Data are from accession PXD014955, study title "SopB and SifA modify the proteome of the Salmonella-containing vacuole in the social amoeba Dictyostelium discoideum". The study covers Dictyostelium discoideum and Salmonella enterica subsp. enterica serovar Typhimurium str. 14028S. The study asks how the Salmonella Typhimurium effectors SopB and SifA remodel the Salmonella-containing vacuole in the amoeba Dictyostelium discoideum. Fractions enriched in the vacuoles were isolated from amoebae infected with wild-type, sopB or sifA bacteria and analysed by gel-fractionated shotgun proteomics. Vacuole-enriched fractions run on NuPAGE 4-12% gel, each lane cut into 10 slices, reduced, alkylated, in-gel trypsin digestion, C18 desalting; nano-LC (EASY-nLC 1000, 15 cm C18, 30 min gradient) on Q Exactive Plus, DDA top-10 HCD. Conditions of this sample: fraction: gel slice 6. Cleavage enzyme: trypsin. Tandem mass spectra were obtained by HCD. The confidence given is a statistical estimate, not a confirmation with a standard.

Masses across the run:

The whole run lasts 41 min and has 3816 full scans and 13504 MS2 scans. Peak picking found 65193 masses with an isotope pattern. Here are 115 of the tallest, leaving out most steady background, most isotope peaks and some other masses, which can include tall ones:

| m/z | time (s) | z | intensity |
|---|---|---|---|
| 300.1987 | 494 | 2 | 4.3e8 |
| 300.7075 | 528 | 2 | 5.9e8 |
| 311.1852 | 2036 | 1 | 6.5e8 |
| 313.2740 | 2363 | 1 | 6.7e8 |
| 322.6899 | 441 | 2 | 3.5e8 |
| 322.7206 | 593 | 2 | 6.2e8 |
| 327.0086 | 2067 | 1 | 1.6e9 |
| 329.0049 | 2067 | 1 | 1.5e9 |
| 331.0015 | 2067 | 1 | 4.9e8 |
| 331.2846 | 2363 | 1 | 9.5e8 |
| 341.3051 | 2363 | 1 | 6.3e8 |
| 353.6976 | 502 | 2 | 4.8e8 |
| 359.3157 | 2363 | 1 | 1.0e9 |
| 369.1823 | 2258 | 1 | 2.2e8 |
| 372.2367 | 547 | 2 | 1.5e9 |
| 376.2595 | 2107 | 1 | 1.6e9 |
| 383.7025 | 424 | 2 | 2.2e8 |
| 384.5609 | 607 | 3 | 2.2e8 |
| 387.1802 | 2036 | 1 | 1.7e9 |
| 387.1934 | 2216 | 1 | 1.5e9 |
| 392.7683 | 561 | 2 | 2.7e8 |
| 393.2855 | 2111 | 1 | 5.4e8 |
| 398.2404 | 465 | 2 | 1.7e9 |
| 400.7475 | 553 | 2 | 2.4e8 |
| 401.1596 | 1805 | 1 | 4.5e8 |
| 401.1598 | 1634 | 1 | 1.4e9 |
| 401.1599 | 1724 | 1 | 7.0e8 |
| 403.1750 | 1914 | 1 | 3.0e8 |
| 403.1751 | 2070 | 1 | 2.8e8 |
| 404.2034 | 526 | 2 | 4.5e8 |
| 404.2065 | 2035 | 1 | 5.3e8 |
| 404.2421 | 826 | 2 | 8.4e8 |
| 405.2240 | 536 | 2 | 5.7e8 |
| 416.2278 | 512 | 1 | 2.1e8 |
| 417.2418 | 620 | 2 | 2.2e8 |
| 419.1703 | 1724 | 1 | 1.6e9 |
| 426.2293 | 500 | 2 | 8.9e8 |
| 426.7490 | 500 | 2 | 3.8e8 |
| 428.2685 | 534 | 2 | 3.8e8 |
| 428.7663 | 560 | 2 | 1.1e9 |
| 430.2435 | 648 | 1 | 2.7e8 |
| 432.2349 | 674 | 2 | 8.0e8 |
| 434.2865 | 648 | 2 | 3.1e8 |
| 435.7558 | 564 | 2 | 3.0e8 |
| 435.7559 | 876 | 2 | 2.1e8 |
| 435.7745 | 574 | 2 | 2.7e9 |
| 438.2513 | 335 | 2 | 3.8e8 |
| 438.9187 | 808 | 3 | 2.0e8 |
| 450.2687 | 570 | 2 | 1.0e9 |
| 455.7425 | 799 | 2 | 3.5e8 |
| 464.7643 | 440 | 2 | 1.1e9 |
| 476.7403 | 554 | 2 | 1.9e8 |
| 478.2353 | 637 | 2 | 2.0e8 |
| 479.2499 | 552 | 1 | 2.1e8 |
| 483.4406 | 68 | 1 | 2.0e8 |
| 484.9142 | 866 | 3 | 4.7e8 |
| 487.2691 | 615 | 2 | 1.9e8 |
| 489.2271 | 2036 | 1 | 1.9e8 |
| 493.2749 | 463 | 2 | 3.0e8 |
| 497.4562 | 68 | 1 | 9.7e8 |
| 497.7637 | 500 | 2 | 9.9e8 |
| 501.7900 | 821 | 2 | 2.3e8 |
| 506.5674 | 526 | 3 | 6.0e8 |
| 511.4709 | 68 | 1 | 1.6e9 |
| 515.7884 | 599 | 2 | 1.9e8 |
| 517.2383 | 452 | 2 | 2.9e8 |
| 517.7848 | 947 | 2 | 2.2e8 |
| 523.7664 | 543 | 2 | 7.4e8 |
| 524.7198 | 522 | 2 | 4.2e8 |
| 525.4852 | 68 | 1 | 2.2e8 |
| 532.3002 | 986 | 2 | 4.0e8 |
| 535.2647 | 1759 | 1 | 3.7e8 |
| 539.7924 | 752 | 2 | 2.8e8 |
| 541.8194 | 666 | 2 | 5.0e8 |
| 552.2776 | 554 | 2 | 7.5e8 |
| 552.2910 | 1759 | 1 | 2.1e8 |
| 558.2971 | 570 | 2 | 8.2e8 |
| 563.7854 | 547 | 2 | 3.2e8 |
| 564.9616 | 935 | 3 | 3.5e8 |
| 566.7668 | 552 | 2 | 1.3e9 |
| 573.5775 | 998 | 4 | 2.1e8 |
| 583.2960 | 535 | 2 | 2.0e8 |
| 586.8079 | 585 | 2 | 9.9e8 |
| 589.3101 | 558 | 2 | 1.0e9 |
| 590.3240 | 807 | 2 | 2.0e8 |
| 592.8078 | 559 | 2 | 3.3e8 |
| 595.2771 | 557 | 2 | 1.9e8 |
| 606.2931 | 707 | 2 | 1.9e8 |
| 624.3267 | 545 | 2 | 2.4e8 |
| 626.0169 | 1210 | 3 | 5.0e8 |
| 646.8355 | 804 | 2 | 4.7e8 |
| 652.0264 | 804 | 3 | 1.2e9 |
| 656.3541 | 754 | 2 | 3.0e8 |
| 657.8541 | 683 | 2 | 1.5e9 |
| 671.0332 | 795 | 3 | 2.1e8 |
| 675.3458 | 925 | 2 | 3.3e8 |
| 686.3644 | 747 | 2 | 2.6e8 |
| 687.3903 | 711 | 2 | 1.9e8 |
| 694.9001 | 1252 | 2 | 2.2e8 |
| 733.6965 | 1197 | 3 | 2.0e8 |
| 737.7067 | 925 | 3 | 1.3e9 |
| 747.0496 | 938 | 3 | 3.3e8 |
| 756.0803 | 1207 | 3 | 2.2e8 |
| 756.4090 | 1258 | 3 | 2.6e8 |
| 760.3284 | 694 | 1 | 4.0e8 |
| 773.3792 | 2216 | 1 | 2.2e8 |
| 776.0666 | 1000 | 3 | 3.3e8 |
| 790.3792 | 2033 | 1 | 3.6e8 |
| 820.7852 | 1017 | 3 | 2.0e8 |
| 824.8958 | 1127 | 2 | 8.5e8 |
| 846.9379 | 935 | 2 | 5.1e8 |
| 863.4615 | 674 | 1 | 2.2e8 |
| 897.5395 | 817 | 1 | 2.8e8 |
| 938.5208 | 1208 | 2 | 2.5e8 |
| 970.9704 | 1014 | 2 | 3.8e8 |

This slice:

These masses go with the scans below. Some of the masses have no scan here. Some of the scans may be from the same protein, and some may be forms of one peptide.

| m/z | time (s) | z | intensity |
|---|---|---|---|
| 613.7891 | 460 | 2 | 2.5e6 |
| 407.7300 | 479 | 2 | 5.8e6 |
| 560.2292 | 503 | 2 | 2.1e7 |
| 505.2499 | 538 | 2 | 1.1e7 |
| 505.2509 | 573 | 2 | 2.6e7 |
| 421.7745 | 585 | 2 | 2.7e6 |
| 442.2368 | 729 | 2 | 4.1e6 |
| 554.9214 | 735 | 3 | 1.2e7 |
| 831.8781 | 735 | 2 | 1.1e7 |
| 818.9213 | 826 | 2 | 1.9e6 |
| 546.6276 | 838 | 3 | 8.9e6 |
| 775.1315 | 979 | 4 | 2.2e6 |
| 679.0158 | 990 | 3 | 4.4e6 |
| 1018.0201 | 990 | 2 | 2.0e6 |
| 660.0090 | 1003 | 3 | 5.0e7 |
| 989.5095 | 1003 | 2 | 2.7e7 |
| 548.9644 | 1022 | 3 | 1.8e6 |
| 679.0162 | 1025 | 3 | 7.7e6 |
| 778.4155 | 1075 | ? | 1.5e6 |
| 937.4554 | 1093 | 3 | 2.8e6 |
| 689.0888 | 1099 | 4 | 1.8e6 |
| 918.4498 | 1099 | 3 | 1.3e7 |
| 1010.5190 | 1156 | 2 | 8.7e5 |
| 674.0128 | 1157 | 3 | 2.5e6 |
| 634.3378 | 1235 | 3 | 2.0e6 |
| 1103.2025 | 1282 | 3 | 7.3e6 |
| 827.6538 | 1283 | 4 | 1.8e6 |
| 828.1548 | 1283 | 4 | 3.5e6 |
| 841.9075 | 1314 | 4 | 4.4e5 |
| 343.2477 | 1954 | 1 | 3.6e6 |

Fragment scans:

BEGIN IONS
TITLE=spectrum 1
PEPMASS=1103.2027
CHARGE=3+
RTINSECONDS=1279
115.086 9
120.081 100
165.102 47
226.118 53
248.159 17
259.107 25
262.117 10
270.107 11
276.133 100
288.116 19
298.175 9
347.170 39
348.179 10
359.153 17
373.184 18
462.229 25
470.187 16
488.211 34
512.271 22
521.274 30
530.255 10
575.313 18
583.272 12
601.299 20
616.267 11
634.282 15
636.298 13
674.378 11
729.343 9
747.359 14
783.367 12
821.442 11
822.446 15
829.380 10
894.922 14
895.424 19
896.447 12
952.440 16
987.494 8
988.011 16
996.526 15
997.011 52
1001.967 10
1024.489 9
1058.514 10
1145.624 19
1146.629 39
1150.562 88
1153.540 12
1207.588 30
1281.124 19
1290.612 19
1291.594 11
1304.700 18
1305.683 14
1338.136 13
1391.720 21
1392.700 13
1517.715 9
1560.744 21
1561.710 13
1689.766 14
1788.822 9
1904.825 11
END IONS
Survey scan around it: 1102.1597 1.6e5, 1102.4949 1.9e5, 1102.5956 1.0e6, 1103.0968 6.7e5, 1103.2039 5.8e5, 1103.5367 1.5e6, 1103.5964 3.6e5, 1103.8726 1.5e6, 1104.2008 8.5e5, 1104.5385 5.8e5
What each peak is: 248.16 [y2] | 521.27 [y4] | 636.30 [y5] | 783.37 [y6] | 896.45 [y7] | 1153.54 [y9] | 1290.61 [y10] | 1560.74 [y14] | 1689.77 [y15] | 894.92 [y16(2+)] | 952.44 [y17(2+)] | 1001.97 [y18(2+)] | 1058.51 [y19(2+)] | 1150.56 [y21(2+)] | 1207.59 [y22(2+)] | 1281.12 [y23(2+)] | 276.13 [b2] | 347.17 [b3] | 634.28 [b6] | 747.36 [b7] | 259.11 [b2-17] | 616.27 [b6-18] | 729.34 [b7-18] | 262.12 [internal FN] | 270.11 [internal ASE-18] | 288.12 [internal ASE] | 298.18 [internal PSL] | 359.15 [internal ASEA] | 512.27 [internal PSLVD] | 120.08 [imm F] | 895.42 [y16(2+) isotope]
Best match: FQASEALFNPSLVDVEGGGVHEQLFDC[Carbamidomethyl]ITK (very high, 99%)
From: Actin-related protein 2 (arpB, O96621)

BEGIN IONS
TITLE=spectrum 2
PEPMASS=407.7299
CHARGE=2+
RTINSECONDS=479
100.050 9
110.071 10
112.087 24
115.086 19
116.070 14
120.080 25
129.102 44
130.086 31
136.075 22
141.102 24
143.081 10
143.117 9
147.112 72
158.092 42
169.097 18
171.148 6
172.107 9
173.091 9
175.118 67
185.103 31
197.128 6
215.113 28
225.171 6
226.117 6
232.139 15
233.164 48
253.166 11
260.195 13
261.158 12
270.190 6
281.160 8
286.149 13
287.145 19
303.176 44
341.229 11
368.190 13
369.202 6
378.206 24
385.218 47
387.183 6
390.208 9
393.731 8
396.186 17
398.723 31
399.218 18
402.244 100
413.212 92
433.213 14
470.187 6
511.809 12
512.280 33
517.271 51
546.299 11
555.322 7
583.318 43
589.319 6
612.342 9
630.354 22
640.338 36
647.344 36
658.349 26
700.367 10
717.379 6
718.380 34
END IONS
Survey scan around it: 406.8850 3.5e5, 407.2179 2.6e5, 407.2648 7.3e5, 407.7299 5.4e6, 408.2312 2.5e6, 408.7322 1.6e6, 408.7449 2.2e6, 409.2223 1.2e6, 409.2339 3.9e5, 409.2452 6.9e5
What each peak is: 175.12 [y1] | 232.14 [y2] | 303.18 [y3] | 402.24 [y4] | 517.27 [y5] | 630.35 [y6] | 185.10 [b1] | 413.21 [b3] | 512.28 [b4] | 583.32 [b5] | 640.34 [b6] | 158.09 [y1-17] | 215.11 [y2-17] | 286.15 [y3-17] | 612.34 [y6-18] | 281.16 [b2-17] | 396.19 [b3-17] | 270.19 [a2] | 385.22 [a3] | 555.32 [a5] | 398.72 [prec-18(2+)] | 399.22 [prec-17(2+)] | 112.09 [imm R-17]
Best match: [Formyl]-RLDVAGR (high, 90%)
From: Actin-related protein 2 (arpB, O96621)

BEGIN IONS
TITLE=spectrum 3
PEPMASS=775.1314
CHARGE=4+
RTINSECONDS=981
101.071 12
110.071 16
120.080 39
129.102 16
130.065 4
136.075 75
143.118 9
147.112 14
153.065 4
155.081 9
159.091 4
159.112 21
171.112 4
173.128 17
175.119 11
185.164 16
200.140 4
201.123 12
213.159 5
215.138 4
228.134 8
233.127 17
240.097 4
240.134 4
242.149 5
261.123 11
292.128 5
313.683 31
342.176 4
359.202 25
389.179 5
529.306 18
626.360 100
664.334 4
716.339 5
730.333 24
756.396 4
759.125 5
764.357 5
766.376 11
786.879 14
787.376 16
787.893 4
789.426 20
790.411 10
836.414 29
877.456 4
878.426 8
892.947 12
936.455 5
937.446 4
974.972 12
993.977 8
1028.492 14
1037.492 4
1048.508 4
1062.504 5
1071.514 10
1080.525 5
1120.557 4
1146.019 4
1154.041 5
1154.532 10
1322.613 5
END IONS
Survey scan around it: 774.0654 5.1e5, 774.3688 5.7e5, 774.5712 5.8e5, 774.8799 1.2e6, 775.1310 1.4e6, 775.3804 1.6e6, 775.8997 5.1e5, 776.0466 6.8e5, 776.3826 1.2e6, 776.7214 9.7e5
What each peak is: 175.12 [y1] | 359.20 [y3] | 529.31 [y5] | 626.36 [y6] | 313.68 [y6(2+)] | 789.43 [y7] | 936.46 [y8] | 1322.61 [b11] | 730.33 [b12(2+)] | 786.88 [b13(2+)] | 836.41 [b14(2+)] | 892.95 [b15(2+)] | 1080.53 [b20(2+)] | 1154.04 [b21(2+)] | 342.18 [y3-17] | 228.13 [y4-17(2+)] | 1028.49 [b19-17(2+)] | 1071.51 [b20-18(2+)] | 143.12 [internal GL-28] | 155.08 [internal PG] | 171.11 [internal GL] | 173.13 [internal LS-28] | 185.16 [internal IV-28] | 201.12 [internal LS] | 213.16 [internal IV] | 233.13 [internal YP-28] | 242.15 [internal LQ] | 261.12 [internal YP] | 292.13 [internal YQ] | 101.07 [imm Q] | 110.07 [imm H] | 120.08 [imm F] | 136.08 [imm Y] | 787.38 [b13(2+) isotope]
Best match: ADRDLQQGFYQHIVLSGGSSM[Oxidation]YPGLPSR at M+2 (high, 90%)
From: Actin-related protein 2 (arpB, O96621)

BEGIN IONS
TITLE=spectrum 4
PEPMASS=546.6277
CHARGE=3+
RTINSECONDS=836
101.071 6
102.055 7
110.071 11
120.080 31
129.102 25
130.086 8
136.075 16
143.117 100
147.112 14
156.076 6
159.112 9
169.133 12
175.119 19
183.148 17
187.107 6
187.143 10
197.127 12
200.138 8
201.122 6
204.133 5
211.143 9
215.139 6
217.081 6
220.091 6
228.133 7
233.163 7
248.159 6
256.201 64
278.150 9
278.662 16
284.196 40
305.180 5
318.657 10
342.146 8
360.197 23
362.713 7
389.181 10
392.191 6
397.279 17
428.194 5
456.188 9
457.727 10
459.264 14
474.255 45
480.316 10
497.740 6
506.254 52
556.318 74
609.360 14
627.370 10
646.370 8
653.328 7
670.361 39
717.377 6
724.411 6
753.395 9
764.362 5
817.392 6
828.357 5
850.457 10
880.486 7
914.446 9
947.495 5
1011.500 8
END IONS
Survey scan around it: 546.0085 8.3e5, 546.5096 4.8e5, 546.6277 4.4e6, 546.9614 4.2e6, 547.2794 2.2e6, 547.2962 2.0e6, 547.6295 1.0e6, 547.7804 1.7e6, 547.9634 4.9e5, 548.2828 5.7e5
What each peak is: 175.12 [y1] | 360.20 [y3] | 459.26 [y4] | 556.32 [y5] | 278.66 [y5(2+)] | 670.36 [y6] | 817.39 [y7] | 914.45 [y8] | 457.73 [y8(2+)] | 1011.50 [y9] | 506.25 [y9(2+)] | 284.20 [b2] | 397.28 [b3] | 627.37 [b5] | 653.33 [y6-17] | 753.40 [y7-64] | 474.26 [y9-64(2+)] | 497.74 [y9-17(2+)] | 480.32 [b4-18] | 609.36 [b5-18] | 143.12 [a1] | 256.20 [a2] | 169.13 [internal PV-28] | 187.14 [internal LT-28] | 197.13 [internal PV] | 215.14 [internal LT] | 342.15 [internal PPM[Oxidation]] | 456.19 [internal PPM[Oxidation]N] | 102.06 [imm E]
Best match: [Carbamidomethyl]-ILLTEPPM[Oxidation]NPVANR (low, 60%)
From: Actin-related protein 2 (arpB, O96621), if the peptide is right

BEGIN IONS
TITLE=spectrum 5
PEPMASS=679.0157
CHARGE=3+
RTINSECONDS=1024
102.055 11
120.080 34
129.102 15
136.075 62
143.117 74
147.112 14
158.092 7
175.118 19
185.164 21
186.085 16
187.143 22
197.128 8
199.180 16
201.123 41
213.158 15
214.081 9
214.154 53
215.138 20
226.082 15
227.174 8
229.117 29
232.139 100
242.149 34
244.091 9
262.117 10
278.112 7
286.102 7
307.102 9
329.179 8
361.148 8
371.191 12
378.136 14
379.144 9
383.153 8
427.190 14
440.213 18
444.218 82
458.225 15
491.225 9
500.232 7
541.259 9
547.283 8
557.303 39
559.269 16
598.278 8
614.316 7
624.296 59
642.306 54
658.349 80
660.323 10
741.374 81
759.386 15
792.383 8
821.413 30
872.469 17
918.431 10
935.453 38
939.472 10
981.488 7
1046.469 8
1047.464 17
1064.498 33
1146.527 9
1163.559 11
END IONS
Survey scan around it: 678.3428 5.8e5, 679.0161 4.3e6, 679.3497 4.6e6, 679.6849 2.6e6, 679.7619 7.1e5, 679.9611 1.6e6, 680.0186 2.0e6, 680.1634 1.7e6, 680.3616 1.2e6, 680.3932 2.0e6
What each peak is: 175.12 [y1] | 232.14 [y2] | 444.22 [y4] | 557.30 [y5] | 658.35 [y6] | 821.41 [y7] | 935.45 [y8] | 1064.50 [y9] | 1163.56 [y10] | 242.15 [b2] | 329.18 [b3] | 458.23 [b4] | 559.27 [b5] | 660.32 [b6] | 759.39 [b7] | 872.47 [b8] | 158.09 [y1-17] | 427.19 [y4-17] | 918.43 [y8-17] | 1047.46 [y9-17] | 1146.53 [y10-17] | 440.21 [b4-18] | 541.26 [b5-18] | 642.31 [b6-18] | 741.37 [b7-18] | 143.12 [a1] | 214.15 [a2] | 185.16 [internal VL-28] | 187.14 [internal TL-28] | 197.13 [internal TL-18] | 201.12 [internal TV] | 213.16 [internal VL] | 215.14 [internal TL] | 226.08 [internal EN-18] | 229.12 [internal VE] | 244.09 [internal EN] | 278.11 [internal NY] | 102.06 [imm E] | 136.08 [imm Y]
Best match: [Carbamidomethyl]-LASETTVLVENYTLPDGR (moderate, 70%)
From: Actin-related protein 2 (arpB, O96621), if the peptide is right

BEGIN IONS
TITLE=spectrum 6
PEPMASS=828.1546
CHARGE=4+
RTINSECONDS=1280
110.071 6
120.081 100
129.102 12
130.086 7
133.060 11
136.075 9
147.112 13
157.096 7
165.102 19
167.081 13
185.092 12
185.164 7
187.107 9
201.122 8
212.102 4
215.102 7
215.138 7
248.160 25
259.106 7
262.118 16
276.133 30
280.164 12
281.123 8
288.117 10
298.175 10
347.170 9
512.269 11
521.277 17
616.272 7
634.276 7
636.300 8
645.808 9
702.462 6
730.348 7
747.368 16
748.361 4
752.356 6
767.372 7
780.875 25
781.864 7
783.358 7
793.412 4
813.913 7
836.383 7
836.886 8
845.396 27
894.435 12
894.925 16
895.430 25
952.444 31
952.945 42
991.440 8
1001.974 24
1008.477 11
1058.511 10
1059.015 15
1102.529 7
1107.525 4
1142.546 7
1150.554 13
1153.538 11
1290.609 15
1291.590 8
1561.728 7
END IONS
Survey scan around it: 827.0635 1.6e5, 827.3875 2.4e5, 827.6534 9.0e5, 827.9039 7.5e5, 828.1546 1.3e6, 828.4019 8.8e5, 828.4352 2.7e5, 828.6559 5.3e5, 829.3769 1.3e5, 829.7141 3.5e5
What each peak is: 147.11 [y1] | 248.16 [y2] | 521.28 [y4] | 636.30 [y5] | 783.36 [y6] | 1153.54 [y9] | 1290.61 [y10] | 645.81 [y10(2+)] | 752.36 [y13(2+)] | 780.88 [y14(2+)] | 845.40 [y15(2+)] | 894.93 [y16(2+)] | 952.44 [y17(2+)] | 1001.97 [y18(2+)] | 1058.51 [y19(2+)] | 1150.55 [y21(2+)] | 767.37 [y21(3+)] | 276.13 [b2] | 347.17 [b3] | 634.28 [b6] | 747.37 [b7] | 894.44 [b8] | 1008.48 [b9] | 1142.55 [b22(2+)] | 129.10 [y1-18] | 130.09 [y1-17] | 836.38 [y15-18(2+)] | 836.89 [y15-17(2+)] | 259.11 [b2-17] | 616.27 [b6-18] | 730.35 [b7-17] | 991.44 [b9-17] | 157.10 [internal GV] | 167.08 [internal PS-18] | 185.09 [internal PS] | 187.11 [internal VD-28] | 201.12 [internal SL] | 212.10 [internal NP] | 215.10 [internal VD] | 215.14 [internal IT] | 262.12 [internal FN] | 280.16 [internal PSL-18] | 288.12 [internal ASE] | 298.18 [internal PSL] | 512.27 [internal PSLVD] | 110.07 [imm H] | 120.08 [imm F] | 895.43 [y16(2+) isotope] | 952.95 [y17(2+) isotope] | 1059.02 [y19(2+) isotope]
Best match: FQASEALFNPSLVDVEGGGVHEQLFDC[Carbamidomethyl]ITK at M+2 (very high, 99%)
From: Actin-related protein 2 (arpB, O96621)

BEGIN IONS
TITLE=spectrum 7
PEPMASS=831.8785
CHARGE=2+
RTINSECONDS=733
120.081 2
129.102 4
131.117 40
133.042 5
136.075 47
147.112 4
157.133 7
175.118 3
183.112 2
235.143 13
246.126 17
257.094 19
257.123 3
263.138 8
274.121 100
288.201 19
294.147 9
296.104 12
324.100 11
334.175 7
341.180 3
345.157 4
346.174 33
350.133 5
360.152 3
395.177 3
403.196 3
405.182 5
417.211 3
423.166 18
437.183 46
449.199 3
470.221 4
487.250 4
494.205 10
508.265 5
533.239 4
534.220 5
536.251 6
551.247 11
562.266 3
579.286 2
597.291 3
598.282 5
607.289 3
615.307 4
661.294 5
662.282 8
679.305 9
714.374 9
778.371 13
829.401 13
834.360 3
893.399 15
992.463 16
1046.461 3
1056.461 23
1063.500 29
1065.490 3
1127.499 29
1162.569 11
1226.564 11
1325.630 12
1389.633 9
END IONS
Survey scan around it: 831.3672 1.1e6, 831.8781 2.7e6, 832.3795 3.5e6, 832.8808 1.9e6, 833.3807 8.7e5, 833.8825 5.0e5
What each peak is: 147.11 [y1] | 294.15 [y2] | 551.25 [y4] | 679.31 [y5] | 778.37 [y6] | 893.40 [y7] | 1056.46 [y8] | 1127.50 [y9] | 1226.56 [y10] | 1389.63 [y11] | 274.12 [b2] | 437.18 [b3] | 536.25 [b4] | 607.29 [b5] | 129.10 [y1-18] | 405.18 [y3-18] | 487.25 [y4-64] | 533.24 [y4-18] | 534.22 [y4-17] | 615.31 [y5-64] | 661.29 [y5-18] | 662.28 [y5-17] | 714.37 [y6-64] | 829.40 [y7-64] | 992.46 [y8-64] | 1063.50 [y9-64] | 1162.57 [y10-64] | 1325.63 [y11-64] | 246.13 [a2] | 235.14 [internal YV-28] | 257.12 [internal QQ] | 263.14 [internal YV] | 296.10 [internal C[Carbamidomethyl]Y-28] | 324.10 [internal C[Carbamidomethyl]Y] | 334.18 [internal YVA] | 350.13 [internal AYD] | 423.17 [internal C[Carbamidomethyl]YV] | 449.20 [internal VAYD] | 494.21 [internal C[Carbamidomethyl]YVA] | 133.04 [imm C(cam)] | 136.08 [imm Y]
Best match: LC[Carbamidomethyl]YVAYDVQQEM[Oxidation]K (very high, 99%)
From: Actin-related protein 2 (arpB, O96621)

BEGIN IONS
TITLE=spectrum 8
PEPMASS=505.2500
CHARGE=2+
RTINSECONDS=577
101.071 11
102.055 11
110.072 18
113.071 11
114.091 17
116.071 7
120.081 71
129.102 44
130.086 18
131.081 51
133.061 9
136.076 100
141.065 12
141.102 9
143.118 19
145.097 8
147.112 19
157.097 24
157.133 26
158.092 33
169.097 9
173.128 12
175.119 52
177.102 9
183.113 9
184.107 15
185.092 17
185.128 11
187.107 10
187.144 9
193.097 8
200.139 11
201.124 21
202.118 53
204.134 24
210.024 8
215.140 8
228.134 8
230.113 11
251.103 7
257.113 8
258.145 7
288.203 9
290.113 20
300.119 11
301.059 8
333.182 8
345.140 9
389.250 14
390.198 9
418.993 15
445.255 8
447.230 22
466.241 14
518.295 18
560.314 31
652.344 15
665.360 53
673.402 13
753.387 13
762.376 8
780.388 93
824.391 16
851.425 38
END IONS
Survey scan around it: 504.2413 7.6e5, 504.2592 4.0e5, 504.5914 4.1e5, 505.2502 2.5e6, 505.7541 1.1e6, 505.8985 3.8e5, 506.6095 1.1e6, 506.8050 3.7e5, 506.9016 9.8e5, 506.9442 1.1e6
What each peak is: 175.12 [y1] | 288.20 [y2] | 389.25 [y3] | 518.30 [y4] | 665.36 [y5] | 333.18 [y5(2+)] | 780.39 [y6] | 851.43 [y7] | 230.11 [b2] | 345.14 [b3] | 158.09 [y1-17] | 762.38 [y6-18] | 131.08 [a1] | 202.12 [a2] | 187.14 [internal TI-28] | 215.14 [internal TI] | 102.06 [imm E] | 120.08 [imm F]
Best match: [Carbamidomethyl]-TADFETIR (moderate, 80%)
From: Actin-related protein 2 (arpB, O96621), if the peptide is right

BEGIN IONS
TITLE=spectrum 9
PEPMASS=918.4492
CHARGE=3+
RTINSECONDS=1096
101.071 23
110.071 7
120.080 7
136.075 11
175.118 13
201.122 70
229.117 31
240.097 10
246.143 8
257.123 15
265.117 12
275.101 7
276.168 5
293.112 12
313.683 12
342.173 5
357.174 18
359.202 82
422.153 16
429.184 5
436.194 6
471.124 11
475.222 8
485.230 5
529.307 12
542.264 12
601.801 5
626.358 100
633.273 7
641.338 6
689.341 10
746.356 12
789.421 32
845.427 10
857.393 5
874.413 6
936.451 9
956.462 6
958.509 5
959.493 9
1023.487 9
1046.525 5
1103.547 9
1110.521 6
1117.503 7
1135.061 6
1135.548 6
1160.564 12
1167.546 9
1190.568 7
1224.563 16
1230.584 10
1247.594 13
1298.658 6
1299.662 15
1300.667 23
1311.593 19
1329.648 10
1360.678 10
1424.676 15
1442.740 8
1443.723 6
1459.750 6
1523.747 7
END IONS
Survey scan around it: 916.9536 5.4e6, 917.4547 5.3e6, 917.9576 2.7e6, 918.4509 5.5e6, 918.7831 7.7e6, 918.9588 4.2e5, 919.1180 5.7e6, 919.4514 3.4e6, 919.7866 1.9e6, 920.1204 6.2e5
What each peak is: 175.12 [y1] | 359.20 [y3] | 529.31 [y5] | 626.36 [y6] | 313.68 [y6(2+)] | 789.42 [y7] | 936.45 [y8] | 1023.49 [y9] | 1110.52 [y10] | 1167.55 [y11] | 1224.56 [y12] | 1311.59 [y13] | 1424.68 [y14] | 1523.75 [y15] | 1135.06 [y21(2+)] | 229.12 [b2] | 357.17 [b3] | 485.23 [b4] | 1117.50 [b9] | 1230.58 [b10] | 1329.65 [b11] | 1442.74 [b12] | 342.17 [y3-17] | 959.49 [y9-64] | 1046.53 [y10-64] | 1103.55 [y11-64] | 1160.56 [y12-64] | 1247.59 [y13-64] | 1360.68 [y14-64] | 1459.75 [y15-64] | 1190.57 [y22-17(2+)] | 201.12 [a2] | 257.12 [internal QQ] | 429.18 [internal YQH] | 101.07 [imm Q] | 110.07 [imm H] | 120.08 [imm F] | 136.08 [imm Y]
Best match: DLQQGFYQHIVLSGGSSM[Oxidation]YPGLPSR (very high, 99%)
From: Actin-related protein 2 (arpB, O96621)

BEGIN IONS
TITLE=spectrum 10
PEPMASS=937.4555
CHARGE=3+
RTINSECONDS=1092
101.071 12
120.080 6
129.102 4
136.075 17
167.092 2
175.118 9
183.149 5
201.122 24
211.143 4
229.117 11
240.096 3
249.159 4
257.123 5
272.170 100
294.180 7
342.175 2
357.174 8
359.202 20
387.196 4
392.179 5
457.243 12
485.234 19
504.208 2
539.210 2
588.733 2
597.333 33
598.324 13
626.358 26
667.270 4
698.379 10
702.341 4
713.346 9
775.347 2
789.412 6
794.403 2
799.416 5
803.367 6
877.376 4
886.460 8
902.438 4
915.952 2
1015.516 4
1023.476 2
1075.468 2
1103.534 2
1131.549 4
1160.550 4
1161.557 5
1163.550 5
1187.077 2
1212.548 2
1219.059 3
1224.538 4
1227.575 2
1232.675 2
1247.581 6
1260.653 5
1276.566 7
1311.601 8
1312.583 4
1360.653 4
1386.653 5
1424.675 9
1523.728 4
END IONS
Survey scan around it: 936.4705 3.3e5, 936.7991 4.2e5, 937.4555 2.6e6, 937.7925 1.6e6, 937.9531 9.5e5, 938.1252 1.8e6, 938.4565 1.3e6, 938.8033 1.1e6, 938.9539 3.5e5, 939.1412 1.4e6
Compared with scan 9, the neutral mass is about 57.02 Da heavier. Shared peaks include that scan's y3, y6, y7, y9, y12, y13, y14 and y15. Moved by the same mass, divided by the ion's charge: that scan's b11 to 1386.65, y21(2+) to 1163.55.
What each peak is: 175.12 [y1] | 359.20 [y3] | 626.36 [y6] | 789.41 [y7] | 1023.48 [y9] | 1224.54 [y12] | 1311.60 [y13] | 1424.68 [y14] | 1523.73 [y15] | 915.95 [y17(2+)] | 1163.55 [y21(2+)] | 1227.58 [y22(2+)] | 229.12 [b2] | 357.17 [b3] | 485.23 [b4] | 1386.65 [b11] | 342.18 [y3-17] | 1103.53 [y11-64] | 1219.06 [y22-17(2+)] | 201.12 [a2] | 101.07 [imm Q] | 120.08 [imm F] | 136.08 [imm Y]
Best match: DLQQGFYQH[Carbamidomethyl]IVLSGGSSM[Oxidation]YPGLPSR (moderate, 70%)
From: Actin-related protein 2 (arpB, O96621), if the peptide is right

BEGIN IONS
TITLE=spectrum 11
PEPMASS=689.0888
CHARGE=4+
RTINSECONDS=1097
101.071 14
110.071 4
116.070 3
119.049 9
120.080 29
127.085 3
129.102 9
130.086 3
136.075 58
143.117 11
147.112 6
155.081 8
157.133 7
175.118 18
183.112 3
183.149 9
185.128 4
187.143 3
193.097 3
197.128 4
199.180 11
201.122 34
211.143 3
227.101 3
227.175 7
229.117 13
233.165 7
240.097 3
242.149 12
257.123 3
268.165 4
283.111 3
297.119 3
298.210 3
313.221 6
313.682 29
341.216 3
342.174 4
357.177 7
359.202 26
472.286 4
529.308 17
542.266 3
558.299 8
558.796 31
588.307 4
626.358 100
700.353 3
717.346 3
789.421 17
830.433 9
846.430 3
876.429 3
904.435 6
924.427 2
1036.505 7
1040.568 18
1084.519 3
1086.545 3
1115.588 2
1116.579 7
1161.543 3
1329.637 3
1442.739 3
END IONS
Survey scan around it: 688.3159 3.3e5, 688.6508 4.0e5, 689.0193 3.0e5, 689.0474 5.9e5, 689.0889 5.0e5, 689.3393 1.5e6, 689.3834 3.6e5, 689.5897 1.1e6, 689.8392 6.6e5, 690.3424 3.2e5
The same neutral mass as scan 9, at another charge and at about the same time. The peaks in common include scan 9's b11, b12, y1, y3, y5, y6, y6(2+) and y7.
What each peak is: 175.12 [y1] | 359.20 [y3] | 472.29 [y4] | 529.31 [y5] | 626.36 [y6] | 313.68 [y6(2+)] | 789.42 [y7] | 229.12 [b2] | 357.18 [b3] | 1329.64 [b11] | 1442.74 [b12] | 342.17 [y3-17] | 201.12 [a2] | 127.09 [internal PG-28] | 155.08 [internal PG] | 183.15 [internal LP-28] | 211.14 [internal LP] | 242.15 [internal LQ] | 257.12 [internal QQ] | 268.17 [internal PGL] | 542.27 [internal YQHI] | 101.07 [imm Q] | 110.07 [imm H] | 120.08 [imm F] | 136.08 [imm Y]
Best match: DLQQGFYQHIVLSGGSSM[Oxidation]YPGLPSR (high, 90%)
From: Actin-related protein 2 (arpB, O96621)

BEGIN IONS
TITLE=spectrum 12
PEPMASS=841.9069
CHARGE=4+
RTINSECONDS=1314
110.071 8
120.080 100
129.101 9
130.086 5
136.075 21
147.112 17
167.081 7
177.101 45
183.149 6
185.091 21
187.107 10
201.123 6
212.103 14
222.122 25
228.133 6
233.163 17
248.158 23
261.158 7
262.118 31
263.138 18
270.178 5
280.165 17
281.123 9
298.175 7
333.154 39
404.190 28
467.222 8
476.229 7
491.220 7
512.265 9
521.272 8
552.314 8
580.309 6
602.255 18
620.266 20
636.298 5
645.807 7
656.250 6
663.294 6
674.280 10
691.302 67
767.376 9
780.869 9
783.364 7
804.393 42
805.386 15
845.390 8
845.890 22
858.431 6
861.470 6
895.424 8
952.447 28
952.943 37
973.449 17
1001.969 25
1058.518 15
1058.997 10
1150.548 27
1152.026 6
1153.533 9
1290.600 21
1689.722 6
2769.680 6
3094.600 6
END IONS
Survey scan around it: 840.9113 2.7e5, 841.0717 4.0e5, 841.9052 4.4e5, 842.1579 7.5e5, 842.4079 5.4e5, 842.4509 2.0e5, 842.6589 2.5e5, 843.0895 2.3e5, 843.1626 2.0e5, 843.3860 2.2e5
Compared with scan 1, the neutral mass is about 57.01 Da heavier. Recurring here: scan 1's y5, y6, y9, y10, y17(2+), y18(2+), y19(2+) and y21(2+). Shifted by that mass: scan 1's b2 to 333.15, b3 to 404.19, b6 to 691.30.
What each peak is: 147.11 [y1] | 248.16 [y2] | 521.27 [y4] | 636.30 [y5] | 783.36 [y6] | 1153.53 [y9] | 1290.60 [y10] | 645.81 [y10(2+)] | 780.87 [y14(2+)] | 845.39 [y15(2+)] | 952.45 [y17(2+)] | 1001.97 [y18(2+)] | 1058.52 [y19(2+)] | 1150.55 [y21(2+)] | 767.38 [y21(3+)] | 805.39 [y22(3+)] | 333.15 [b2] | 404.19 [b3] | 491.22 [b4] | 620.27 [b5] | 691.30 [b6] | 804.39 [b7] | 129.10 [y1-18] | 130.09 [y1-17] | 602.26 [b5-18] | 674.28 [b6-17] | 177.10 [a1] | 167.08 [internal PS-18] | 185.09 [internal PS] | 201.12 [internal SL] | 212.10 [internal NP] | 233.16 [internal LF-28] | 261.16 [internal LF] | 262.12 [internal FN] | 280.17 [internal PSL-18] | 298.18 [internal PSL] | 512.27 [internal PSLVD] | 110.07 [imm H] | 120.08 [imm F] | 952.94 [y17(2+) isotope]
Best match: [Carbamidomethyl]-FQASEALFNPSLVDVEGGGVHEQLFDC[Carbamidomethyl]ITK (moderate, 75%)
From: Actin-related protein 2 (arpB, O96621), if the peptide is right

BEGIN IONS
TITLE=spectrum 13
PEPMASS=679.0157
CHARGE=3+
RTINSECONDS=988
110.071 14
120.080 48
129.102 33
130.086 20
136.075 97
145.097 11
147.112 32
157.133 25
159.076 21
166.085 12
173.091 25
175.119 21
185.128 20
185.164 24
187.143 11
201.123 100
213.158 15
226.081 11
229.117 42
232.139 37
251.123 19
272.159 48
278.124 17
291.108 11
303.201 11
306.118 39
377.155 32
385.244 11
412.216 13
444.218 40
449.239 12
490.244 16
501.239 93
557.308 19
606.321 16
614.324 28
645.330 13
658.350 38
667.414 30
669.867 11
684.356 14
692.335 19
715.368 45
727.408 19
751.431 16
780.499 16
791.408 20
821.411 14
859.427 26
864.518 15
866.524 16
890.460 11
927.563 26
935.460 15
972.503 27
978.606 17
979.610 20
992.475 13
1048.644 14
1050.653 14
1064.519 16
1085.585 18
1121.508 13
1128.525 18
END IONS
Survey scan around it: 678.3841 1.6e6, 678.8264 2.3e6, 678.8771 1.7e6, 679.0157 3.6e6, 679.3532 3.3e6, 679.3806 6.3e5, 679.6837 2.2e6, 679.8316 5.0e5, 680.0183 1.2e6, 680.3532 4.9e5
What each peak is: 175.12 [y1] | 232.14 [y2] | 444.22 [y4] | 557.31 [y5] | 658.35 [y6] | 821.41 [y7] | 935.46 [y8] | 1121.51 [y9] | 185.13 [b2] | 272.16 [b3] | 684.36 [b7-18] | 157.13 [a2] | 136.08 [imm Y]
Best match: LASETTVLVE[Carbamidomethyl]NYTLPDGR (very low, 35%); LASETTVLVENYTLPD[Carbamidomethyl]GR (very low, 35%)
From: Actin-related protein 2 (arpB, O96621), if the peptide is right

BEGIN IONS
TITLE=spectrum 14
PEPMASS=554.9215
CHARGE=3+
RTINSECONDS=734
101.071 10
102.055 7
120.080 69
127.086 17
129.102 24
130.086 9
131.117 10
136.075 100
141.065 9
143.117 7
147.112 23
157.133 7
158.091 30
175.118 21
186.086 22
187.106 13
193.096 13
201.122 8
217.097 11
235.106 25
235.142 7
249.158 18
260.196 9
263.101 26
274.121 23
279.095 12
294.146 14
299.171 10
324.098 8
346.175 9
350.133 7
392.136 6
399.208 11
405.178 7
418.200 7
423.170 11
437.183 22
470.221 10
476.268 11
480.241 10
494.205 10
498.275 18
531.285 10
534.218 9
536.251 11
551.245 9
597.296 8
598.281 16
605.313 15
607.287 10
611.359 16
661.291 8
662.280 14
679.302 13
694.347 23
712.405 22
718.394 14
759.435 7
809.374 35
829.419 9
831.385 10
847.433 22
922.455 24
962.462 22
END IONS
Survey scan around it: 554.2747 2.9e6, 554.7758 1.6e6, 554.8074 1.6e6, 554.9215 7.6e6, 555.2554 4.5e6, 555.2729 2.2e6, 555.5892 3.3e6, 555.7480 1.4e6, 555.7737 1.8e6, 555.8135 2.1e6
The same neutral mass as scan 7, in a different charge state and at about the same time. Recurring here: scan 7's b2, b3, b4, b5, y1, y2, y4 and y5.
What each peak is: 147.11 [y1] | 294.15 [y2] | 551.25 [y4] | 679.30 [y5] | 274.12 [b2] | 437.18 [b3] | 536.25 [b4] | 607.29 [b5] | 129.10 [y1-18] | 130.09 [y1-17] | 405.18 [y3-18] | 534.22 [y4-17] | 661.29 [y5-18] | 662.28 [y5-17] | 350.13 [internal AYD] | 423.17 [internal C[Carbamidomethyl]YV] | 494.21 [internal C[Carbamidomethyl]YVA] | 101.07 [imm Q] | 102.06 [imm E] | 136.08 [imm Y]
Best match: LC[Carbamidomethyl]YVAYDVQQEM[Oxidation]K (very high, 99%)
From: Actin-related protein 2 (arpB, O96621)

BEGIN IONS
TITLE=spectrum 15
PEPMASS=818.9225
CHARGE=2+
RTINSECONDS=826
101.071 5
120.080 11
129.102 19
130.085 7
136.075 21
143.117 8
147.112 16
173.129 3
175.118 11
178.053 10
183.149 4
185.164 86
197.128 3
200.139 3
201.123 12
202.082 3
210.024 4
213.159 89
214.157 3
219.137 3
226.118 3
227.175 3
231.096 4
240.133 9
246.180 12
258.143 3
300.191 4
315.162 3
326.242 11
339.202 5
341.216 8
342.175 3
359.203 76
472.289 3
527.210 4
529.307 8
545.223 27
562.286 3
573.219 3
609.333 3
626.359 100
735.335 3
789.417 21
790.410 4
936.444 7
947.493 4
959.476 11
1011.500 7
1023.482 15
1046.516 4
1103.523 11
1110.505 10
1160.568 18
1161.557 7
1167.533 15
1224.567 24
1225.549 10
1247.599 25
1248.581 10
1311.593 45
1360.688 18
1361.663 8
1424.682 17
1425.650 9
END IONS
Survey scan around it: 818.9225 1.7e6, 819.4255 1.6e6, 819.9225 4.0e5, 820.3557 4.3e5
Relative to scan 9, this peptide measures about 1116.50 Da lighter. Recurring here: scan 9's y7, y8, y9, y10, y11, y12, y13 and y14. Shifted by that mass: that scan's b11 to 213.16 (b2 here), b12 to 326.24 (b3 here).
What each peak is: 175.12 [y1] | 359.20 [y3] | 472.29 [y4] | 529.31 [y5] | 626.36 [y6] | 789.42 [y7] | 936.44 [y8] | 1023.48 [y9] | 1110.51 [y10] | 1167.53 [y11] | 1224.57 [y12] | 1311.59 [y13] | 1424.68 [y14] | 213.16 [b2] | 326.24 [b3] | 342.18 [y3-17] | 609.33 [y6-17] | 1046.52 [y10-64] | 1160.57 [y12-64] | 1247.60 [y13-64] | 1360.69 [y14-64] | 185.16 [a2] | 173.13 [internal LS-28] | 201.12 [internal LS] | 202.08 [internal SGG] | 240.13 [internal LSG-18] | 258.14 [internal LSG] | 300.19 [internal VLS] | 315.16 [internal LSGG] | 136.08 [imm Y]
Best match: IVLSGGSSM[Oxidation]YPGLPSR (very high, 99%)
From: Actin-related protein 2 (arpB, O96621)

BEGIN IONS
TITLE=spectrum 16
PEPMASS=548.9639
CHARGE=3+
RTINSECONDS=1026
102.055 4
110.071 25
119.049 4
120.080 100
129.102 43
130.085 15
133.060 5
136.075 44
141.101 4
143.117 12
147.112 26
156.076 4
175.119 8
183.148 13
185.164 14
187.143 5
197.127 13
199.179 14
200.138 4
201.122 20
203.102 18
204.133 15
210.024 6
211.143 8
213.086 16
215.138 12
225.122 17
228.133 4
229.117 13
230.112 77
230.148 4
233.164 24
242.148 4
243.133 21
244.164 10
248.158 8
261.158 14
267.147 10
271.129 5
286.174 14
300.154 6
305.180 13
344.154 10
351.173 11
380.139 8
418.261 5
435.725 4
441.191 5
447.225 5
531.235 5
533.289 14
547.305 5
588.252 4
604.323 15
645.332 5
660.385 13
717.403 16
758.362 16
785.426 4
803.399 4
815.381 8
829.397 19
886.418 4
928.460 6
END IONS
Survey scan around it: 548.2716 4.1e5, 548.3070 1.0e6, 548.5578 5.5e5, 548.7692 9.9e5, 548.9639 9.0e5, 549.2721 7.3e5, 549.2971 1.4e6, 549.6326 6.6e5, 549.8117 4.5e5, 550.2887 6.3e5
What each peak is: 147.11 [y1] | 248.16 [y2] | 533.29 [y4] | 267.15 [y4(2+)] | 604.32 [y5] | 717.40 [y6] | 531.24 [b4] | 351.17 [b6(2+)] | 758.36 [b7] | 829.40 [b8] | 928.46 [b9] | 129.10 [y1-18] | 130.09 [y1-17] | 230.15 [y2-18] | 228.13 [internal LGG] | 110.07 [imm H] | 120.08 [imm F]
Best match: HM[Oxidation]VFLGGAVLAD[Carbamidomethyl]LTK (low, 40%); [Carbamidomethyl]-HM[Oxidation]VFLGGAVLADLTK (very low, 15%)
From: Actin-related protein 2 (arpB, O96621), if the peptide is right

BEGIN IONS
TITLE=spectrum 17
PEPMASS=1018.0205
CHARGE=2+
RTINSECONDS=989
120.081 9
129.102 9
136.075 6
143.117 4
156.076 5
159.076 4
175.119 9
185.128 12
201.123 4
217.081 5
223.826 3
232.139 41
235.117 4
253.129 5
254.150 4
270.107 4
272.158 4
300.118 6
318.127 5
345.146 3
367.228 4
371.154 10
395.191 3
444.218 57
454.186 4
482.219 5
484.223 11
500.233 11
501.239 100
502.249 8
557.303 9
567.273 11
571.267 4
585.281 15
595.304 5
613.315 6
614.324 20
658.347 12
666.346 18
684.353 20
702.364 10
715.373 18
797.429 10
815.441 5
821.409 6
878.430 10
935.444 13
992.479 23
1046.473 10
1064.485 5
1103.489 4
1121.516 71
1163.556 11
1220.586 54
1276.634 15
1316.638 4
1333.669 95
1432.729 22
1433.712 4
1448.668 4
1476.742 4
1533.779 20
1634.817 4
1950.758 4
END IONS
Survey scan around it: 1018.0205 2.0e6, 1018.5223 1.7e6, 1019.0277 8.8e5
What each peak is: 175.12 [y1] | 232.14 [y2] | 501.24 [y4] | 614.32 [y5] | 715.37 [y6] | 878.43 [y7] | 992.48 [y8] | 1121.52 [y9] | 1220.59 [y10] | 1333.67 [y11] | 1432.73 [y12] | 1533.78 [y13] | 1634.82 [y14] | 185.13 [b2] | 272.16 [b3] | 502.25 [b5] | 702.36 [b7] | 815.44 [b8] | 484.22 [y4-17] | 1316.64 [y11-17] | 658.35 [y11-18(2+)] | 254.15 [b3-18] | 585.28 [b6-18] | 684.35 [b7-18] | 797.43 [b8-18] | 159.08 [internal AS] | 201.12 [internal TV] | 217.08 [internal SE] | 270.11 [internal PD[Carbamidomethyl]] | 300.12 [internal SET-18] | 318.13 [internal SET] | 136.08 [imm Y]
Best match: LASETTVLVENYTLPD[Carbamidomethyl]GR (low, 60%); LASETTVLVE[Carbamidomethyl]NYTLPDGR (very low, 10%)
From: Actin-related protein 2 (arpB, O96621), if the peptide is right

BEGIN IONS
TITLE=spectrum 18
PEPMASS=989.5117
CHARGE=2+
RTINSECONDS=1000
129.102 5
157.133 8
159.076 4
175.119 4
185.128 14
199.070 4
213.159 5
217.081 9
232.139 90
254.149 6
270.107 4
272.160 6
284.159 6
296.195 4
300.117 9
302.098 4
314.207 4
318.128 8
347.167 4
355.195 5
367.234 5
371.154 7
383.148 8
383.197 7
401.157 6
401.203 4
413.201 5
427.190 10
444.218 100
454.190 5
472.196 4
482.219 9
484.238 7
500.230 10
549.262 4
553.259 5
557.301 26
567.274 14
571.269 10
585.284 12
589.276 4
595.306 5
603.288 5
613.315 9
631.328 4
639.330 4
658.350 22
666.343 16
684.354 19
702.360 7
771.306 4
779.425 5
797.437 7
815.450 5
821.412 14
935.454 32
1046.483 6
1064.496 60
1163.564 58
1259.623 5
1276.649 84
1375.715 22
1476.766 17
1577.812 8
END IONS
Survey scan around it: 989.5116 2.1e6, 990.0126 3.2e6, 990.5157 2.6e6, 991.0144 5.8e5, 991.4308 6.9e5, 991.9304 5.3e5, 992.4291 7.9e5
What each peak is: 175.12 [y1] | 232.14 [y2] | 347.17 [y3] | 444.22 [y4] | 557.30 [y5] | 658.35 [y6] | 821.41 [y7] | 935.45 [y8] | 1064.50 [y9] | 1163.56 [y10] | 1276.65 [y11] | 1375.72 [y12] | 1476.77 [y13] | 1577.81 [y14] | 185.13 [b2] | 272.16 [b3] | 401.20 [b4] | 702.36 [b7] | 815.45 [b8] | 427.19 [y4-17] | 1046.48 [y9-18] | 1259.62 [y11-17] | 254.15 [b3-18] | 484.24 [b5-18] | 585.28 [b6-18] | 684.35 [b7-18] | 797.44 [b8-18] | 157.13 [a2] | 159.08 [internal AS] | 199.07 [internal SE-18] | 213.16 [internal VL] | 217.08 [internal SE] | 270.11 [internal PDG] | 296.20 [internal TVL-18] | 300.12 [internal SET-18] | 314.21 [internal TVL] | 318.13 [internal SET]
Best match: LASETTVLVENYTLPDGR (very high, 99%)
From: Actin-related protein 2 (arpB, O96621)

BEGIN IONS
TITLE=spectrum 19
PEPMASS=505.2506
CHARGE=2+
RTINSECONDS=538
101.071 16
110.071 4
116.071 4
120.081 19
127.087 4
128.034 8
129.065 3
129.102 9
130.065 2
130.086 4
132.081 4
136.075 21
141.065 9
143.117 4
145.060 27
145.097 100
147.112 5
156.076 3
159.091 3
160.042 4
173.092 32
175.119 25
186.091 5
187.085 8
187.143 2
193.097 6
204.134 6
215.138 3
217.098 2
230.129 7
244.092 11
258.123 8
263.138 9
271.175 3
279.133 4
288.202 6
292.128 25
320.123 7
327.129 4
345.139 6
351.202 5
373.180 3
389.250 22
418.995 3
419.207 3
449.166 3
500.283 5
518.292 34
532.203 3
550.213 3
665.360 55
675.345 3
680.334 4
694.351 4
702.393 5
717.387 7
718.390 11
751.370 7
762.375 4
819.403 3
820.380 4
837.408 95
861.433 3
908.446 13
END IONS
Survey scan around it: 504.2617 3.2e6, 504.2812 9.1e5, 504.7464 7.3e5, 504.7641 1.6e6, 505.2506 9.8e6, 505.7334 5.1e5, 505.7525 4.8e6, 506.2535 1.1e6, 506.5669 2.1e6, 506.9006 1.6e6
What each peak is: 175.12 [y1] | 288.20 [y2] | 389.25 [y3] | 518.29 [y4] | 665.36 [y5] | 837.41 [y6] | 419.21 [y6(2+)] | 908.45 [y7] | 173.09 [b2] | 345.14 [b3] | 271.18 [y2-17] | 500.28 [y4-18] | 819.40 [y6-18] | 820.38 [y6-17] | 327.13 [b3-18] | 145.10 [a2] | 187.14 [internal TI-28] | 215.14 [internal TI] | 244.09 [internal AD[Carbamidomethyl]] | 292.13 [internal D[Carbamidomethyl]F-28] | 320.12 [internal D[Carbamidomethyl]F] | 449.17 [internal D[Carbamidomethyl]FE] | 550.21 [internal D[Carbamidomethyl]FET] | 120.08 [imm F]
Best match: TAD[Carbamidomethyl]FETIR (high, 90%)
From: Actin-related protein 2 (arpB, O96621)

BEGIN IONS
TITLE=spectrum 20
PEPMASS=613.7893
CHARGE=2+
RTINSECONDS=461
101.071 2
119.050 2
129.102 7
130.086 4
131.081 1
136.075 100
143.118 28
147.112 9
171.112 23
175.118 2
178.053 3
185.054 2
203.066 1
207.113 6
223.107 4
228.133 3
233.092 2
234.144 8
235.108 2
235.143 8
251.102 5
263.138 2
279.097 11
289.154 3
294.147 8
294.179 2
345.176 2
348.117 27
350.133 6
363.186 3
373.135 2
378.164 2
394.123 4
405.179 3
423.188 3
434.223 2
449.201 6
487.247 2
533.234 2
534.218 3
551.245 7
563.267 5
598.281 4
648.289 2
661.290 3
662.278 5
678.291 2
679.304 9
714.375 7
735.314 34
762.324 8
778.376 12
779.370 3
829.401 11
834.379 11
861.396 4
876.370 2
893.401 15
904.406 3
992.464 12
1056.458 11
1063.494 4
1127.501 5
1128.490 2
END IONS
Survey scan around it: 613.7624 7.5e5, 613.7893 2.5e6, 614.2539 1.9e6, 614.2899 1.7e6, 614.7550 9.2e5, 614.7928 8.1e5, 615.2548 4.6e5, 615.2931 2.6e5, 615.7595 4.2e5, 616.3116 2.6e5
Against scan 7, the neutral mass is about 436.18 Da lighter. The peaks in common include scan 7's y1, y2, y4, y5, y6, y7, y8 and y9. Shifted by that mass: that scan's b5 to 171.11 (b2 here).
What each peak is: 147.11 [y1] | 294.15 [y2] | 423.19 [y3] | 551.25 [y4] | 679.30 [y5] | 778.38 [y6] | 893.40 [y7] | 1056.46 [y8] | 1127.50 [y9] | 171.11 [b2] | 449.20 [b4] | 129.10 [y1-18] | 130.09 [y1-17] | 405.18 [y3-18] | 487.25 [y4-64] | 533.23 [y4-18] | 534.22 [y4-17] | 661.29 [y5-18] | 662.28 [y5-17] | 714.38 [y6-64] | 829.40 [y7-64] | 876.37 [y7-17] | 992.46 [y8-64] | 1063.49 [y9-64] | 143.12 [a2] | 207.11 [internal AY-28] | 228.13 [internal VQ] | 235.11 [internal AY] | 251.10 [internal YD-28] | 279.10 [internal YD] | 350.13 [internal AYD] | 378.16 [internal YDV] | 101.07 [imm Q] | 136.08 [imm Y]
Best match: VAYDVQQEM[Oxidation]K (very high, 99%)
From: Actin-related protein 2 (arpB, O96621)

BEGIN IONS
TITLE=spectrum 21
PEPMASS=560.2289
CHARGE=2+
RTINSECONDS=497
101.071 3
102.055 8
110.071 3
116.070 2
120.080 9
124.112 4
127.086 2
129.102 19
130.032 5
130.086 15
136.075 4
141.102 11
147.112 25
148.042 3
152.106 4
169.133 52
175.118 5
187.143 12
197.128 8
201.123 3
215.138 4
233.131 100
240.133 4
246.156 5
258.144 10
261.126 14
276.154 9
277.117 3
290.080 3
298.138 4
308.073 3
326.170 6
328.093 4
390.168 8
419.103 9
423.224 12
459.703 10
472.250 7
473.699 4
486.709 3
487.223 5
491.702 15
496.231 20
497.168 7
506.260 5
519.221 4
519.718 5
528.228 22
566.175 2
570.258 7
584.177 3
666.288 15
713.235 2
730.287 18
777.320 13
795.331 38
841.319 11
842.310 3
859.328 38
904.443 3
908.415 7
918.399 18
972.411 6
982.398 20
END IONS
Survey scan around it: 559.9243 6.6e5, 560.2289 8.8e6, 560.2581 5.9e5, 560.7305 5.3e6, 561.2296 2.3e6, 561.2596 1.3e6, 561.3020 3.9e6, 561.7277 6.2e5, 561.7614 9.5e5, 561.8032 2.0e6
What each peak is: 147.11 [y1] | 276.15 [y2] | 423.22 [y3] | 570.26 [y4] | 730.29 [y5] | 859.33 [y6] | 972.41 [y7] | 486.71 [y7(2+)] | 261.13 [b2] | 390.17 [b3] | 129.10 [y1-18] | 130.09 [y1-17] | 258.14 [y2-18] | 506.26 [y4-64] | 277.12 [y4-17(2+)] | 666.29 [y5-64] | 795.33 [y6-64] | 841.32 [y6-18] | 842.31 [y6-17] | 908.42 [y7-64] | 197.13 [b2-64] | 326.17 [b3-64] | 233.13 [a2] | 528.23 [prec-64(2+)] | 290.08 [internal EC[Carbamidomethyl]] | 308.07 [internal C[Carbamidomethyl]M[Oxidation]] | 102.06 [imm E] | 120.08 [imm F]
Best match: M[Oxidation]IEC[Carbamidomethyl]M[Oxidation]FEK (very high, 99%)
From: Actin-related protein 2 (arpB, O96621)

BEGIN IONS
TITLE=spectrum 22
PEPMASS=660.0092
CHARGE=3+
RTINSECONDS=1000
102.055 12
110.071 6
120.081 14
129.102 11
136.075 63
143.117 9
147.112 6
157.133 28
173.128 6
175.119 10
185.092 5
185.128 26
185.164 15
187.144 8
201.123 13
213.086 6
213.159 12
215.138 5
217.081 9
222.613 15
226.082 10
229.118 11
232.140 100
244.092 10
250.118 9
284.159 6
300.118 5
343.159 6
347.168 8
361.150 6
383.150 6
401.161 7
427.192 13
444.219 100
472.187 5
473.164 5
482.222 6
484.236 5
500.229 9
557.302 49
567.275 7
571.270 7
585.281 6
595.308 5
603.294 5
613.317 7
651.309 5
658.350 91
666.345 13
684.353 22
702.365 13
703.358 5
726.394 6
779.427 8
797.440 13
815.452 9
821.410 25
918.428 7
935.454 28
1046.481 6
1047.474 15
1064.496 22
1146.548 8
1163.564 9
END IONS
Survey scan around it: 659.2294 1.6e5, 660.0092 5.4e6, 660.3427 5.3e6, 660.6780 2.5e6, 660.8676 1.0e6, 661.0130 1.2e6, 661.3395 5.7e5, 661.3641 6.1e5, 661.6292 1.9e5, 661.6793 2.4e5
Same neutral mass as scan 18, in a different charge state and at about the same time. The peaks in common include scan 18's y3, y4, y5, y6, y7, y8, y9 and y10.
What each peak is: 175.12 [y1] | 232.14 [y2] | 347.17 [y3] | 444.22 [y4] | 222.61 [y4(2+)] | 557.30 [y5] | 658.35 [y6] | 821.41 [y7] | 935.45 [y8] | 1064.50 [y9] | 1163.56 [y10] | 185.13 [b2] | 603.29 [b6] | 702.37 [b7] | 815.45 [b8] | 427.19 [y4-17] | 918.43 [y8-17] | 1046.48 [y9-18] | 1047.47 [y9-17] | 1146.55 [y10-17] | 484.24 [b5-18] | 585.28 [b6-18] | 684.35 [b7-18] | 797.44 [b8-18] | 157.13 [a2] | 173.13 [internal TV-28] | 185.09 [internal PD-28] | 185.16 [internal VL-28] | 187.14 [internal TL-28] | 201.12 [internal TV] | 213.09 [internal PD] | 213.16 [internal VL] | 215.14 [internal TL] | 217.08 [internal SE] | 226.08 [internal EN-18] | 229.12 [internal VE] | 244.09 [internal EN] | 343.16 [internal VEN] | 102.06 [imm E] | 136.08 [imm Y]
Best match: LASETTVLVENYTLPDGR (very high, 99%)
From: Actin-related protein 2 (arpB, O96621)

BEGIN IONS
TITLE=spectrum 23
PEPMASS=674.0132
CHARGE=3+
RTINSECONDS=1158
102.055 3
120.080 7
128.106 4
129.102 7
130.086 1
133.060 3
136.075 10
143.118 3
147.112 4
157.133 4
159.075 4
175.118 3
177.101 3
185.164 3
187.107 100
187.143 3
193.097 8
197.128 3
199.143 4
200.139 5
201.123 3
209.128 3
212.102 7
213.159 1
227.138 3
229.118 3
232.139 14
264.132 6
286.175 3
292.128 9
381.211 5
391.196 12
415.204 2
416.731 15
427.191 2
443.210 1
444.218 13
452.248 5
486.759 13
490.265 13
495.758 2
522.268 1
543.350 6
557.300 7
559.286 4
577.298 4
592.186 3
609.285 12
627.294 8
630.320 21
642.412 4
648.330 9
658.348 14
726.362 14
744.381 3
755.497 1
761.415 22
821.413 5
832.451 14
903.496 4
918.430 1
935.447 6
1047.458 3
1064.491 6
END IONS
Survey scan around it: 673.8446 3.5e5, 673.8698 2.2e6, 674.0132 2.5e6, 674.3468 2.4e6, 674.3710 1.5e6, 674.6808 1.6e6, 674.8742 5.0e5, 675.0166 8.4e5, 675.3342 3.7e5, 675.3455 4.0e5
Against scan 18, the neutral mass is about 42.01 Da heavier. The peaks in common include that scan's y1, y2, y4, y5, y6, y7, y8 and y9. Shifted by that mass: scan 18's b2 to 227.14, b4 to 443.21, b7 to 744.38.
What each peak is: 175.12 [y1] | 232.14 [y2] | 444.22 [y4] | 557.30 [y5] | 658.35 [y6] | 821.41 [y7] | 935.45 [y8] | 1064.49 [y9] | 227.14 [b2] | 443.21 [b4] | 744.38 [b7] | 427.19 [y4-17] | 918.43 [y8-17] | 1047.46 [y9-17] | 630.32 [y11-17(2+)] | 209.13 [b2-18] | 627.29 [b6-18] | 726.36 [b7-18] | 128.11 [a1] | 199.14 [a2] | 286.18 [a3] | 102.06 [imm E] | 136.08 [imm Y]
Best match: [Acetyl]-LASETTVLVENYTLPDGR (high, 85%)
From: Actin-related protein 2 (arpB, O96621)

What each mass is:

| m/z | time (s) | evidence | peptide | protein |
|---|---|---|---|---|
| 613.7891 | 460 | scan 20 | VAYDVQQEM[Oxidation]K | arpB |
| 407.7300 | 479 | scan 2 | [Formyl]-RLDVAGR | arpB |
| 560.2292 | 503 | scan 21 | M[Oxidation]IEC[Carbamidomethyl]M[Oxidation]FEK | arpB |
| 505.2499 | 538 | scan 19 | TAD[Carbamidomethyl]FETIR | arpB |
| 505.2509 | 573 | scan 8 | [Carbamidomethyl]-TADFETIR (uncertain) | arpB, if the peptide is right |
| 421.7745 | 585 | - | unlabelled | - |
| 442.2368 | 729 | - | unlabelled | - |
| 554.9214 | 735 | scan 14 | LC[Carbamidomethyl]YVAYDVQQEM[Oxidation]K | arpB |
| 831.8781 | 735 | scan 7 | LC[Carbamidomethyl]YVAYDVQQEM[Oxidation]K | arpB |
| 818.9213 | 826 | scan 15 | IVLSGGSSM[Oxidation]YPGLPSR | arpB |
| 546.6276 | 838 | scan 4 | [Carbamidomethyl]-ILLTEPPM[Oxidation]NPVANR (uncertain) | arpB, if the peptide is right |
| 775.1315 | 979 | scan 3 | ADRDLQQGFYQHIVLSGGSSM[Oxidation]YPGLPSR at M+2 | arpB |
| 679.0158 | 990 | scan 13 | LASETTVLVE[Carbamidomethyl]NYTLPDGR (only a guess) | arpB, if the peptide is right |
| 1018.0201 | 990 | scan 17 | LASETTVLVENYTLPD[Carbamidomethyl]GR (uncertain) | arpB, if the peptide is right |
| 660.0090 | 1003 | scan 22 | LASETTVLVENYTLPDGR | arpB |
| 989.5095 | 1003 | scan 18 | LASETTVLVENYTLPDGR | arpB |
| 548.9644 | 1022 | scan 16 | HM[Oxidation]VFLGGAVLAD[Carbamidomethyl]LTK (only a guess) | arpB, if the peptide is right |
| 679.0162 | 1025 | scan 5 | [Carbamidomethyl]-LASETTVLVENYTLPDGR (uncertain) | arpB, if the peptide is right |
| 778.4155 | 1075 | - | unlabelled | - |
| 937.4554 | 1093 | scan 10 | DLQQGFYQH[Carbamidomethyl]IVLSGGSSM[Oxidation]YPGLPSR (uncertain) | arpB, if the peptide is right |
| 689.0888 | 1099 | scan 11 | DLQQGFYQHIVLSGGSSM[Oxidation]YPGLPSR | arpB |
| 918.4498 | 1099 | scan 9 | DLQQGFYQHIVLSGGSSM[Oxidation]YPGLPSR | arpB |
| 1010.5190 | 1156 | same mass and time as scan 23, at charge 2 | [Acetyl]-LASETTVLVENYTLPDGR | arpB |
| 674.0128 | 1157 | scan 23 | [Acetyl]-LASETTVLVENYTLPDGR | arpB |
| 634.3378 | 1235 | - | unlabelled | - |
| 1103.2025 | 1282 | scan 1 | FQASEALFNPSLVDVEGGGVHEQLFDC[Carbamidomethyl]ITK | arpB |
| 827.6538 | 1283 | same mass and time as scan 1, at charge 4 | FQASEALFNPSLVDVEGGGVHEQLFDC[Carbamidomethyl]ITK | arpB |
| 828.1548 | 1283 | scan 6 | FQASEALFNPSLVDVEGGGVHEQLFDC[Carbamidomethyl]ITK at M+2 | arpB |
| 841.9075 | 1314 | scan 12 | [Carbamidomethyl]-FQASEALFNPSLVDVEGGGVHEQLFDC[Carbamidomethyl]ITK (uncertain) | arpB, if the peptide is right |
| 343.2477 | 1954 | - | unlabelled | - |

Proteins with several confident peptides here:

- Scans 1, 2, 3, 6, 7, 9, 11, 14, 15, 18, 19, 20, 21, 22 and 23: 10 peptides of Actin-related protein 2 (arpB, O96621). These scans cover residues 121-128, 179-185, 205-212, 218-248 and 257-314 of its 392 residues. Scans 4, 5, 8, 10, 12, 13, 16 and 17 may belong here too.